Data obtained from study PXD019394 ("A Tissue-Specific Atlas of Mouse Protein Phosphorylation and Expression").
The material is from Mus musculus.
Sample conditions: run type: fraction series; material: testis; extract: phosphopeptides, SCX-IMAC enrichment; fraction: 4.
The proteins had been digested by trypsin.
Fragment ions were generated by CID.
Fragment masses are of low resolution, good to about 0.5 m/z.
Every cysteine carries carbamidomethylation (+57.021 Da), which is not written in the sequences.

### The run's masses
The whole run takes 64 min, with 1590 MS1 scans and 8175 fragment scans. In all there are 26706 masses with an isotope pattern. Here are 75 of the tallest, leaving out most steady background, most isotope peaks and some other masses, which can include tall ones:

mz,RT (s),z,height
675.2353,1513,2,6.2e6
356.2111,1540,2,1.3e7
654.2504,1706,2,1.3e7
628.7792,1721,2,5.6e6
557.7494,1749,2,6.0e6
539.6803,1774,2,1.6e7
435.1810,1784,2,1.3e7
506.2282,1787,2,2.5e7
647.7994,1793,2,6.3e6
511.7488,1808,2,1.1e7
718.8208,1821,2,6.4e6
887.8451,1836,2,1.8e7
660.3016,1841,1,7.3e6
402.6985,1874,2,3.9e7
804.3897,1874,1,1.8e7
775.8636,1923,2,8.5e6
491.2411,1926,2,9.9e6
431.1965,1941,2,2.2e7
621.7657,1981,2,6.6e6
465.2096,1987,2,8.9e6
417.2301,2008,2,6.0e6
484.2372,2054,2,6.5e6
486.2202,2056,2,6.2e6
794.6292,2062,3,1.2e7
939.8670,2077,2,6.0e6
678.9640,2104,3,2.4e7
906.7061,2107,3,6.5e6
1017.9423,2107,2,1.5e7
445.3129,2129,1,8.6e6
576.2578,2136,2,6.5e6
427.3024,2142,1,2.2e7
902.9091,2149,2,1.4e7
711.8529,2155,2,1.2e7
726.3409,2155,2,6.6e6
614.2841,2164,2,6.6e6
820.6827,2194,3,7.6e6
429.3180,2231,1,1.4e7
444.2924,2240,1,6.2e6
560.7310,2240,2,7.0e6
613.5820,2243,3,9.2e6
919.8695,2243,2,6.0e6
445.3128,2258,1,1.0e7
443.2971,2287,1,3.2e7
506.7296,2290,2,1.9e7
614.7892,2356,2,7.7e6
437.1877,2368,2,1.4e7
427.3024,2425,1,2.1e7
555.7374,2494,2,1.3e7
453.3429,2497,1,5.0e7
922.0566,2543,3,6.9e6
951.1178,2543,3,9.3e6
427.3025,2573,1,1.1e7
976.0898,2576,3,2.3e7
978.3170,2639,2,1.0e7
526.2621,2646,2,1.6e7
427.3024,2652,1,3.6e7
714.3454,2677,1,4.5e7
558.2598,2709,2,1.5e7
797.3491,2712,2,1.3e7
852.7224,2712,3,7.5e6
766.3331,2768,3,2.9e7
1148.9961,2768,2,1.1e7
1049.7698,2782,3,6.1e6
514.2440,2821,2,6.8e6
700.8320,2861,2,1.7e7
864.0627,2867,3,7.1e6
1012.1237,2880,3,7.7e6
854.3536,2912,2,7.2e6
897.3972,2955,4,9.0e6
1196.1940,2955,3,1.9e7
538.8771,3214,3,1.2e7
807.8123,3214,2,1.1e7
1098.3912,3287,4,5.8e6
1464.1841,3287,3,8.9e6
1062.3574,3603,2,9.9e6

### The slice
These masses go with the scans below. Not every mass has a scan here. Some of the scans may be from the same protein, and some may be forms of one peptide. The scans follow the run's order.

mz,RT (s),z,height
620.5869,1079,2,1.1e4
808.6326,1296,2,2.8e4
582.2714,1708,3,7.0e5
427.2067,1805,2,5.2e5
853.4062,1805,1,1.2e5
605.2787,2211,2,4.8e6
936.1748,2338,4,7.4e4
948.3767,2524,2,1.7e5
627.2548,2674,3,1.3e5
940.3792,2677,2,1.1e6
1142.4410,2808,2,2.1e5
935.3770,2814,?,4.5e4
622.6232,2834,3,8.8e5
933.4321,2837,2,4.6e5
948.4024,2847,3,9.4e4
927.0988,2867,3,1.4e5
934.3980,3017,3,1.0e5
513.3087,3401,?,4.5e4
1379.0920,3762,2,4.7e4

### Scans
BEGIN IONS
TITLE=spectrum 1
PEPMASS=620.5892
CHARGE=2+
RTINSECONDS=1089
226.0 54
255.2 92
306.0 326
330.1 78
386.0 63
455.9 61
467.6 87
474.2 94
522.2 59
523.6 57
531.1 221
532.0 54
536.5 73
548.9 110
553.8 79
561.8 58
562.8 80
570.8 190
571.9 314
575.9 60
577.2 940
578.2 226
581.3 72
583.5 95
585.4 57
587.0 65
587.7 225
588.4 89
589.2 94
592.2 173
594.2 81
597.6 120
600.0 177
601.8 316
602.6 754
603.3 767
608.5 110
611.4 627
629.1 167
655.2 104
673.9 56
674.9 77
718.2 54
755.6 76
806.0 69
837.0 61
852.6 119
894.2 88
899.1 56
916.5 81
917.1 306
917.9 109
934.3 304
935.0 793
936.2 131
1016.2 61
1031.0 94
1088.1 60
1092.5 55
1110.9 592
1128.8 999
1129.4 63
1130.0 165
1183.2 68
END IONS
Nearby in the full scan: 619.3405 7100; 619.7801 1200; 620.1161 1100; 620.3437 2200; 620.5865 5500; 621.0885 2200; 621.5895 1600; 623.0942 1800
Ranked matches: unassigned

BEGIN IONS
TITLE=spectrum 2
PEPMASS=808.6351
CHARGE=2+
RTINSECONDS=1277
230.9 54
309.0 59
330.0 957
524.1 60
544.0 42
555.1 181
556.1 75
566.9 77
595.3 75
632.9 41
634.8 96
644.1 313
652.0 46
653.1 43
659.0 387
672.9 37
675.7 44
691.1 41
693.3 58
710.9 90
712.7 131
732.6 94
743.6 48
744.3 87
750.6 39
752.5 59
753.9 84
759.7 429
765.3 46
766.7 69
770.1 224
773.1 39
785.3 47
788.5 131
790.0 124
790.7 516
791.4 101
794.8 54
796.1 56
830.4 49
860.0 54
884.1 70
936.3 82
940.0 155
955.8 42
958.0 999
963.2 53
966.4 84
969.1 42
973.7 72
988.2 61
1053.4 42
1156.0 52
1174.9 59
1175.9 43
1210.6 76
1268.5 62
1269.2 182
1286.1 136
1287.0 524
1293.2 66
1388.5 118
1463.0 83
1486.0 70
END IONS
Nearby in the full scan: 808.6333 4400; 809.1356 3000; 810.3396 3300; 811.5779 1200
Ranked matches: no confident match

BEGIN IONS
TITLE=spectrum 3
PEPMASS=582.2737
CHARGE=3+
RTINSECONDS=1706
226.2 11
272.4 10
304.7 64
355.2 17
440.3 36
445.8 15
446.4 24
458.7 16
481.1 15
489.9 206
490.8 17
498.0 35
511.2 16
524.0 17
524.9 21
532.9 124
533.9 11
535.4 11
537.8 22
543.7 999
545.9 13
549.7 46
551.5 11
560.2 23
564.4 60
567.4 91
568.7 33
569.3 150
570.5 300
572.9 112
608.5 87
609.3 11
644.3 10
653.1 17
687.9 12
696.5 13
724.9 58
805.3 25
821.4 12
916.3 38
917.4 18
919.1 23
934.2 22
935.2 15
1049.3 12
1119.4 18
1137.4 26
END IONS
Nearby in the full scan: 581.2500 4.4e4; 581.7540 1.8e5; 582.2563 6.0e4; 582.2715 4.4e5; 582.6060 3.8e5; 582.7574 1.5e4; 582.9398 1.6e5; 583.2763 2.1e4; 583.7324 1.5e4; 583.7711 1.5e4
Ranked matches:
#1 TPGNQAT(+79.97)AASGTPAPPAR, probability 65%
#2 TPGNQATAAS(+79.97)GTPAPPAR, probability 15%
#3 T(+79.97)PGNQATAASGTPAPPAR, probability 10%
Same sequence; the site is what is uncertain.
Interpreted peaks, assuming the first:
440.3 y4
608.5 y6
304.7 y6^2
1137.4 b12
724.9 y16-H3PO4^2
560.2 b12-H2O^2
568.7 b13-H3PO4^2
569.3 b6 or b12^2
549.7 parent-H3PO4^3
609.3 y6 isotope

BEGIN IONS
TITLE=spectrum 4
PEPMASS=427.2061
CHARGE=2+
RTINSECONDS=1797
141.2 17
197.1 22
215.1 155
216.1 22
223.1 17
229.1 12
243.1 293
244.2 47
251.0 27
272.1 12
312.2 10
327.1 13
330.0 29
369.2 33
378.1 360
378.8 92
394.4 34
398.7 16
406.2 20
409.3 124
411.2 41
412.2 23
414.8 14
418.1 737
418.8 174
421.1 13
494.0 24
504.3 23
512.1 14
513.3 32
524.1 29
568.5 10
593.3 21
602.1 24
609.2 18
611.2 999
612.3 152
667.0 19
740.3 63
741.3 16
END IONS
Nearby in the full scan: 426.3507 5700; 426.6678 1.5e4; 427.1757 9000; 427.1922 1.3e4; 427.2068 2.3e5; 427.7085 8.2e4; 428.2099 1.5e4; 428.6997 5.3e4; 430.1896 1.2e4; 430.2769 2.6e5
Ranked matches:
#1 LESLS(+79.97)PK, probability 98%
Interpreted peaks:
244.2 y2
411.2 y3
524.1 y4
611.2 y5
740.3 y6
243.1 b2
330.0 b3
513.3 y5-H3PO4
593.3 y5-H2O
215.1 a2
378.1 parent-H3PO4^2
418.1 parent-H2O^2
612.3 y5 isotope
741.3 y6 isotope

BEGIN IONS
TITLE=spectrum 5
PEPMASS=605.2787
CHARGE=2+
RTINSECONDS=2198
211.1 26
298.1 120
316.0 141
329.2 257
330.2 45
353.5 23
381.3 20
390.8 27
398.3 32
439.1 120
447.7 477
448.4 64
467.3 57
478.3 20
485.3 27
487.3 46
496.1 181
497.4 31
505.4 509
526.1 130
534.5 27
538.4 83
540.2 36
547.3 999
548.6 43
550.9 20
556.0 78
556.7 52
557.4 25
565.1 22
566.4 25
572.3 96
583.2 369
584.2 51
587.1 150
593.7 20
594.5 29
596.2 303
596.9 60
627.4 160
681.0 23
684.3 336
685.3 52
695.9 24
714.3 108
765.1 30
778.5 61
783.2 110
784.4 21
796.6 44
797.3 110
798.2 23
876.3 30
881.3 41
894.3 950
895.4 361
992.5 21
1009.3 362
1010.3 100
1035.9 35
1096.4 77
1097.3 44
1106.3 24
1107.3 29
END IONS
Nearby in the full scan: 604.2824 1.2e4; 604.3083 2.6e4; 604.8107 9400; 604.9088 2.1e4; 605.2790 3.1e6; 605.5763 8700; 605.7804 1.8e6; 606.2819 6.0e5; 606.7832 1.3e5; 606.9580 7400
Ranked matches:
#1 ISDPLTSS(+79.97)PGR, probability 99%
Interpreted peaks:
329.2 y3
496.1 y4
583.2 y5
684.3 y6
797.3 y7
894.3 y8
447.7 y8^2
1009.3 y9
505.4 y9^2
1096.4 y10
316.0 b3
526.1 b5
627.4 b6
714.3 b7
881.3 b8
485.3 y5-H3PO4
565.1 y5-H2O
876.3 y8-H2O
298.1 b3-H2O
783.2 b8-H3PO4
596.2 parent-H2O^2
584.2 y5 isotope
685.3 y6 isotope
784.4 b8-H3PO4 isotope
798.2 y7 isotope
895.4 y8 isotope
1010.3 y9 isotope
1097.3 y10 isotope

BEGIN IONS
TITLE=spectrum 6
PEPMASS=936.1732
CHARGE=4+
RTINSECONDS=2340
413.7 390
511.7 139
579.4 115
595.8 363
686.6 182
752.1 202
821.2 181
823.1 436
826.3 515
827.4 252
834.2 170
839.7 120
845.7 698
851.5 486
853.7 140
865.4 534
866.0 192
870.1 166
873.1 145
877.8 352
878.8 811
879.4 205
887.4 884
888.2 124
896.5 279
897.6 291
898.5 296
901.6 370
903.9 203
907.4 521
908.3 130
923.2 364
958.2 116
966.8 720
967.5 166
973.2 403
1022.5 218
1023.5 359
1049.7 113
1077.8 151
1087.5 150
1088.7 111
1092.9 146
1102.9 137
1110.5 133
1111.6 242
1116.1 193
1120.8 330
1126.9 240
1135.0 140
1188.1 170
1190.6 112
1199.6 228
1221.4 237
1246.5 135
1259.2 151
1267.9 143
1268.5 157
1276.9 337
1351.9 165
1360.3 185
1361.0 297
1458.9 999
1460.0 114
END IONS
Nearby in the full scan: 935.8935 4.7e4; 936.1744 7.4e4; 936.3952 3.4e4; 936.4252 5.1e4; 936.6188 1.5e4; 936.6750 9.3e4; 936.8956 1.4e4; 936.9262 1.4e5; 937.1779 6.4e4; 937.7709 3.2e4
Ranked matches: no reliable match

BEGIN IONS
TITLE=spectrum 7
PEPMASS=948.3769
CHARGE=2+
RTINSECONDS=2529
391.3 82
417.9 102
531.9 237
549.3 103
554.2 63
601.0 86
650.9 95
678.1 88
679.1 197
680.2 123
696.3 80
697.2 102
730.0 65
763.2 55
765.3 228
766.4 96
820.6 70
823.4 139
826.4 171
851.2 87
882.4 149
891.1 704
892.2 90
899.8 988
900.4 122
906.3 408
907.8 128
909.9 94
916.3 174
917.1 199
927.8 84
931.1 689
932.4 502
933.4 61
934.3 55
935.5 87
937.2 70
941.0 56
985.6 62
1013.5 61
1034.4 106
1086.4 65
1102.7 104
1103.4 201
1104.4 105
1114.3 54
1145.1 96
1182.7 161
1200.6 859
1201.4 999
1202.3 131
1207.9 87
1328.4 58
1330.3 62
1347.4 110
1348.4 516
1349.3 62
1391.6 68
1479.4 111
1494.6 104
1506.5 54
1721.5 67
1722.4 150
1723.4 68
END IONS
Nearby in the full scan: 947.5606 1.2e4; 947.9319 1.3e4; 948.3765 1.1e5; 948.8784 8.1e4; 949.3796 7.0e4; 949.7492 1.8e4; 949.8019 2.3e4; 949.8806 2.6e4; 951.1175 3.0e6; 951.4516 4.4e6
Ranked matches:
#1 MNGVM(+15.99)FPGNS(+79.97)PNYTDR, probability 75%
#2 M(+15.99)NGVMFPGNS(+79.97)PNYTDR, probability 25%
Same sequence; the site is what is uncertain.
Interpreted peaks, assuming the first:
391.3 y3
554.2 y4
765.3 y6
932.4 y7
1103.4 y9
1200.6 y10
601.0 y10^2
1347.4 y11
1494.6 y12
549.3 b5
696.3 b6
1721.5 b15
1086.4 y9-NH3
1330.3 y11-NH3
678.1 b6-H2O
679.1 b6-NH3
1114.3 b10-NH3
899.8 parent-H3PO4^2
766.4 y6 isotope
933.4 y7 isotope
1104.4 y9 isotope

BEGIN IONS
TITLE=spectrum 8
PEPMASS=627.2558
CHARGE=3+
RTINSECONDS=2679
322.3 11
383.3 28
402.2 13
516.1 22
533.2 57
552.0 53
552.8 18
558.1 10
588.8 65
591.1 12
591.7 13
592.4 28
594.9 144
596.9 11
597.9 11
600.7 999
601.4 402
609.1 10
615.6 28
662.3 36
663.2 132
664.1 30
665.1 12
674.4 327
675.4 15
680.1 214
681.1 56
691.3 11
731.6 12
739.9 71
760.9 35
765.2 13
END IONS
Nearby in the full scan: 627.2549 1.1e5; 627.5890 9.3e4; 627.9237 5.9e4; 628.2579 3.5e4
Ranked matches:
#1 MNGVMFPGNS(+79.97)PNYTDR, probability 90%
Interpreted peaks:
383.3 y6^2
600.7 y10^2
674.4 y11^2
739.9 y12^2
533.2 b5
680.1 b6
516.1 b5-NH3
662.3 b6-H2O
663.2 b6-NH3
594.9 parent-H3PO4^3
664.1 b6-NH3 isotope
681.1 b6 isotope

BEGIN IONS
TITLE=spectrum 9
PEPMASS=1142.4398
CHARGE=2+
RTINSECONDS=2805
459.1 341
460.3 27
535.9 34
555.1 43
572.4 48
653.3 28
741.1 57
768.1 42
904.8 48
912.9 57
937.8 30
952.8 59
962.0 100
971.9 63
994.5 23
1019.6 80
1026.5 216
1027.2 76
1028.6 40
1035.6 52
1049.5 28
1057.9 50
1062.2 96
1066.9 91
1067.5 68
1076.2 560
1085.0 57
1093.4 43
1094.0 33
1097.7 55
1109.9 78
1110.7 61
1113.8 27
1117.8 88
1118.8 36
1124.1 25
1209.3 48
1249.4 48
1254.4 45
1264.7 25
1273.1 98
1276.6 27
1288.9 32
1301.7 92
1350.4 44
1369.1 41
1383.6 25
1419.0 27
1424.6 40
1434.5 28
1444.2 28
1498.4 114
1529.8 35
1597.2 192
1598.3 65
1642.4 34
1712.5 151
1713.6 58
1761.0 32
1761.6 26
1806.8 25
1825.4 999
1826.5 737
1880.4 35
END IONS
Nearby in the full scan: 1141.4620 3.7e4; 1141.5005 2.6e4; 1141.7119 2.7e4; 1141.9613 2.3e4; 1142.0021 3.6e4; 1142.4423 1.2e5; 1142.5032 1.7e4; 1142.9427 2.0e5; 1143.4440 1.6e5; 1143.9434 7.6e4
Ranked matches: unknown

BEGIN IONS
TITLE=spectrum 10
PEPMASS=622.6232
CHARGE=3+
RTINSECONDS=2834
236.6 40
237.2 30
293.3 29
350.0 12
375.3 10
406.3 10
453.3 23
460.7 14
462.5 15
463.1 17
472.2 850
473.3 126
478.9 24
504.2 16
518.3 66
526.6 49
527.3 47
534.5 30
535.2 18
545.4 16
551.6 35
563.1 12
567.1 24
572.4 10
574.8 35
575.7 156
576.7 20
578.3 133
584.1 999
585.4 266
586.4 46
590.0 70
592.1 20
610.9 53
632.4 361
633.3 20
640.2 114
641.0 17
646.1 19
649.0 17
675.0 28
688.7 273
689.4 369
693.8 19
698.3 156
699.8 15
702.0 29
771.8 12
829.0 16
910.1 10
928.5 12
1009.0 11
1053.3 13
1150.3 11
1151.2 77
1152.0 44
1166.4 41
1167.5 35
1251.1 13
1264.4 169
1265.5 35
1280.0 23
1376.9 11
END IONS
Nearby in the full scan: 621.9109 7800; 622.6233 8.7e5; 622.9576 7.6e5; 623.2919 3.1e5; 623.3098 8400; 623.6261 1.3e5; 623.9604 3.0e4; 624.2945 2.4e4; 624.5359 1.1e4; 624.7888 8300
Ranked matches:
#1 QPAS(+79.97)LHGS(+79.97)TELLPLSR, probability 90%
#2 QPAS(+79.97)LHGST(+79.97)ELLPLSR, probability 5%
Same sequence; the site is what is uncertain.
Interpreted peaks, assuming the first:
472.2 y4
236.6 y4^2
585.4 y5
293.3 y5^2
702.0 y12^2
1151.2 b10-NH3
575.7 b10-H2O^2
1264.4 b11-NH3
592.1 b11-H3PO4^2
632.4 b11-H2O^2
688.7 b12-H2O^2
698.3 y6 or b12^2
473.3 y4 isotope
586.4 y5 isotope
1152.0 b10-NH3 isotope
1265.5 b11-NH3 isotope

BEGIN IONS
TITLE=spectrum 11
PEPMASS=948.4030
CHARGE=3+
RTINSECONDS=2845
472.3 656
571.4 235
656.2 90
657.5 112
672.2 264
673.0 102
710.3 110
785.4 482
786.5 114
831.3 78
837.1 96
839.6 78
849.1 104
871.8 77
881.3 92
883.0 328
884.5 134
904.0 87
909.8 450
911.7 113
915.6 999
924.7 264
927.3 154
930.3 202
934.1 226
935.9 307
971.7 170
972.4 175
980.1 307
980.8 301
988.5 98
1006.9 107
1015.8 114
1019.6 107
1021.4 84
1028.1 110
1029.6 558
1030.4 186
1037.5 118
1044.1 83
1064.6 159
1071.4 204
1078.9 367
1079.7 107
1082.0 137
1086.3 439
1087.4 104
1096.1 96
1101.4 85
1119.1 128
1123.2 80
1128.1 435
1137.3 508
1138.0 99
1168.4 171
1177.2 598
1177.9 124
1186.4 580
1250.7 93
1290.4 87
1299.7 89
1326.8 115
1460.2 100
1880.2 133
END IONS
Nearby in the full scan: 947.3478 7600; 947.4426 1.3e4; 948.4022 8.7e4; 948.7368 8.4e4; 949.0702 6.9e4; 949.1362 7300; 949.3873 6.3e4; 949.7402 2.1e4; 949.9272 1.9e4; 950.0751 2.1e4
Ranked matches:
#1 AEALS(+79.97)S(+79.97)LHGDDQDSEDEVLTVPEVK, probability 45%
#2 AEALS(+79.97)SLHGDDQDS(+79.97)EDEVLTVPEVK, probability 35%
#3 AEALSS(+79.97)LHGDDQDS(+79.97)EDEVLTVPEVK, probability 15%
Same sequence; the site is what is uncertain.
Interpreted peaks, assuming the first:
472.3 y4
672.2 y6
785.4 y7
884.5 y8
909.8 y16^2
1006.9 y18^2
924.7 y24^3
980.1 b17^2
1029.6 b18^2
1086.3 b19^2
1186.4 b21^2
1299.7 b23^2
1123.2 b10-H2O
1037.5 b19-H3PO4^2
1250.7 b23-H3PO4^2
1290.4 b23-H2O^2
571.4 y5 or b10^2
849.1 b15-H2O^2 or y23-H3PO4^3
971.7 b17-NH3^2 or b17-H2O^2
1128.1 b20-H2O^2 or y10
1137.3 b20^2 or b21-H3PO4^2
786.5 y7 isotope

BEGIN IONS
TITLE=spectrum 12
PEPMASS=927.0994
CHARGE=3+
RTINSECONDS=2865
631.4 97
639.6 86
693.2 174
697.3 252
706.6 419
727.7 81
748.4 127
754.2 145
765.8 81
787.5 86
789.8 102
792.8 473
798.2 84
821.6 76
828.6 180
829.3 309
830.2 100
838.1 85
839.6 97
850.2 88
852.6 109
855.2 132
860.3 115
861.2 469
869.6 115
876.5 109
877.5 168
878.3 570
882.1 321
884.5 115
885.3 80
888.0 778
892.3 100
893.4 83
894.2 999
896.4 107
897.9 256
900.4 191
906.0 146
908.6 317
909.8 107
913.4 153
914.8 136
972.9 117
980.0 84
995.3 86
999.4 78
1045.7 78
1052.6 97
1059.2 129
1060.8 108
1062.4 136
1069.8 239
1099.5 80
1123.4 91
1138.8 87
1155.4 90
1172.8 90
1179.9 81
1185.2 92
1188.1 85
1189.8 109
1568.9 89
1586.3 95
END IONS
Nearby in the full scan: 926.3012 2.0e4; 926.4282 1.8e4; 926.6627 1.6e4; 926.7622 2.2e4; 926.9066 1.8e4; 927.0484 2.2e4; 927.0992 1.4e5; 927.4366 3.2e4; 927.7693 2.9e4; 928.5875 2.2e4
Ranked matches: no confident match

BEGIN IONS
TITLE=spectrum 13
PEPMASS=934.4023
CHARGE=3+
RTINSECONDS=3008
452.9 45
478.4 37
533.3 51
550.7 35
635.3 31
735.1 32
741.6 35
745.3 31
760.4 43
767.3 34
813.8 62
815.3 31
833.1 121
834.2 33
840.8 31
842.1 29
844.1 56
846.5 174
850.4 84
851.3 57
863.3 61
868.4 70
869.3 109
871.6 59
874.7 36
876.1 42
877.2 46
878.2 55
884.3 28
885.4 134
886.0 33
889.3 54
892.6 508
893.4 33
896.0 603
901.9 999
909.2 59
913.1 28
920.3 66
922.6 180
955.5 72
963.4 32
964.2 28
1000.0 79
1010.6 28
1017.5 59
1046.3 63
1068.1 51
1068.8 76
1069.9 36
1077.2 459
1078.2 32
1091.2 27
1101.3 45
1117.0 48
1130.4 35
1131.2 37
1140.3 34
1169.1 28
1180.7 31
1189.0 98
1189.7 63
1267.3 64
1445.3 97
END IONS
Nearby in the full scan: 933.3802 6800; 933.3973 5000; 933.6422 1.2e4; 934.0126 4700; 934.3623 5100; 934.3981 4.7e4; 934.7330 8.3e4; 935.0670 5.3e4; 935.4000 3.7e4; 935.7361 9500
Ranked matches:
#1 S(+79.97)PCGS(+79.97)PGQSPPTGYSILSPAHFSGPR, probability 45%
#2 S(+79.97)PCGSPGQS(+79.97)PPTGYSILSPAHFSGPR, probability 35%
#3 SPCGS(+79.97)PGQS(+79.97)PPTGYSILSPAHFSGPR, probability 5%
Same sequence; the site is what is uncertain.
Interpreted peaks, assuming the first:
868.4 y8
955.5 y9
844.1 y16^2
892.6 y17^2
1000.0 y19^2
1077.2 y21^2
1189.0 y23^2
846.5 y24^3
767.3 b14^2
850.4 y8-H2O
833.1 b8-H3PO4
920.3 b9-H3PO4
901.9 parent-H3PO4^3
834.2 b8-H3PO4 isotope
851.3 y8-H2O isotope

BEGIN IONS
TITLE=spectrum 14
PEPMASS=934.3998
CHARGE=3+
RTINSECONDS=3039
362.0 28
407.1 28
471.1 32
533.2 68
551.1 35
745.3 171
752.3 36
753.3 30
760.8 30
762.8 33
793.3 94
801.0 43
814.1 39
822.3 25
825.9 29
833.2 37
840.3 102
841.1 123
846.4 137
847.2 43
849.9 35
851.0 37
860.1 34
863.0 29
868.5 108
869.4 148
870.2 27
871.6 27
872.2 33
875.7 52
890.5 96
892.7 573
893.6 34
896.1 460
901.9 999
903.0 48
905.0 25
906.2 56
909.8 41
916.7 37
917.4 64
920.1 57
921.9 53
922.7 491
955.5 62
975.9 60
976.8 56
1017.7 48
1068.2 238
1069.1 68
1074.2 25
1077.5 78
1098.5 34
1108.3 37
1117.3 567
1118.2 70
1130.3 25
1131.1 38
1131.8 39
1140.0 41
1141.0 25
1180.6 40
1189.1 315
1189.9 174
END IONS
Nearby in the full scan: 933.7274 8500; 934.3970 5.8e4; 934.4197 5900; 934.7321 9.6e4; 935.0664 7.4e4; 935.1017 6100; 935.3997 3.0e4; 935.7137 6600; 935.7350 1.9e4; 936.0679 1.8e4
Ranked matches:
#1 S(+79.97)PCGSPGQS(+79.97)PPTGYSILSPAHFSGPR, probability 75%
#2 SPCGS(+79.97)PGQS(+79.97)PPTGYSILSPAHFSGPR, probability 5%
#3 something unlisted, probability 20%
Same sequence; the site is what is uncertain.
Interpreted peaks, assuming the first:
868.5 y8
955.5 y9
892.7 y17^2
1117.3 y21^2
1189.1 y23^2
793.3 y23^3
407.1 b3-H2O
551.1 b5-H2O
745.3 y14^2 or y21^3
846.4 y24^3 or y25-H3PO4^3
1068.2 y21-H3PO4^2 or y20^2
901.9 parent-H3PO4^3

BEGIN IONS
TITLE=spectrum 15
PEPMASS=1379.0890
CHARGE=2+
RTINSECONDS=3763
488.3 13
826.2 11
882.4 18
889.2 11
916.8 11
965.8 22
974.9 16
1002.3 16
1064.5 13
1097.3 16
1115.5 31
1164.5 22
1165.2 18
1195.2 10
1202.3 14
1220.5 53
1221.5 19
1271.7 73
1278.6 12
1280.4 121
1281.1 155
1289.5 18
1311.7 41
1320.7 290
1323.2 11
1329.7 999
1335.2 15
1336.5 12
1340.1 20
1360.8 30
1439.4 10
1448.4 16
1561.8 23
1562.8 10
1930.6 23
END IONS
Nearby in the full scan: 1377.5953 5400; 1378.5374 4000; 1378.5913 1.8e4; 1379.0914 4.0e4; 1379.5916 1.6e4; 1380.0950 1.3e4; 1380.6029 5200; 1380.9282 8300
Ranked matches:
#1 SLLDS(+79.97)DDS(+79.97)SDLLDFALSASRPESR isolated at M+1, probability 85%
#2 SLLDS(+79.97)DDSS(+79.97)DLLDFALSASRPESR isolated at M+1, probability 10%
Same sequence; the site is what is uncertain.
Interpreted peaks, assuming the first:
889.2 y8
1002.3 y9
1220.5 y11
1561.8 y14
1930.6 y17
965.8 y17^2
1164.5 y20^2
1115.5 y20-H3PO4^2
1097.3 b10-H3PO4
1323.2 b12-H3PO4
1280.4 a11
1329.7 parent-H3PO4^2
1221.5 y11 isotope
1562.8 y14 isotope

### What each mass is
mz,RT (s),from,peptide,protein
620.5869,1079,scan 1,unknown,-
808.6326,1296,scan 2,unknown,-
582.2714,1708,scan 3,TPGNQAT(+79.97)AASGTPAPPAR (site uncertain),Ybx2
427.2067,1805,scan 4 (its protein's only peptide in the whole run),LESLS(+79.97)PK,Mllt1 (rests on one peptide)
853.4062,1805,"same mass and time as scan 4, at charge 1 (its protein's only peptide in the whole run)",LESLS(+79.97)PK,Mllt1 (rests on one peptide)
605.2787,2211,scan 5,ISDPLTSS(+79.97)PGR,Mcm2
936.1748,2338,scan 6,unknown,-
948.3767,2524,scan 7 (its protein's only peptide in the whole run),MNGVM(+15.99)FPGNS(+79.97)PNYTDR (site uncertain),Ppp4r2 (rests on one peptide)
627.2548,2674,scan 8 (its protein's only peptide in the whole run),MNGVMFPGNS(+79.97)PNYTDR,Ppp4r2 (rests on one peptide)
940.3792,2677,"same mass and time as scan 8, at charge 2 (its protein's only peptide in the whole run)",MNGVMFPGNS(+79.97)PNYTDR,Ppp4r2 (rests on one peptide)
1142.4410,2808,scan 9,unknown,-
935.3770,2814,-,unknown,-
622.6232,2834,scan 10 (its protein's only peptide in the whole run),QPAS(+79.97)LHGS(+79.97)TELLPLSR (site uncertain),Rabep2 (rests on one peptide)
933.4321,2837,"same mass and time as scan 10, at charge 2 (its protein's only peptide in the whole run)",QPAS(+79.97)LHGS(+79.97)TELLPLSR (site uncertain),Rabep2 (rests on one peptide)
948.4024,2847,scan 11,AEALS(+79.97)S(+79.97)LHGDDQDSEDEVLTVPEVK (site uncertain),Igf2r
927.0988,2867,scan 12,unknown,-
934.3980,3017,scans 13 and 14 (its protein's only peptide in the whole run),S(+79.97)PCGSPGQS(+79.97)PPTGYSILSPAHFSGPR (uncertain),"Heca, if the peptide is right (rests on one peptide)"
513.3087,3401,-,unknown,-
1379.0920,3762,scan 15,SLLDS(+79.97)DDS(+79.97)SDLLDFALSASRPESR isolated at M+1 (site uncertain),Ahdc1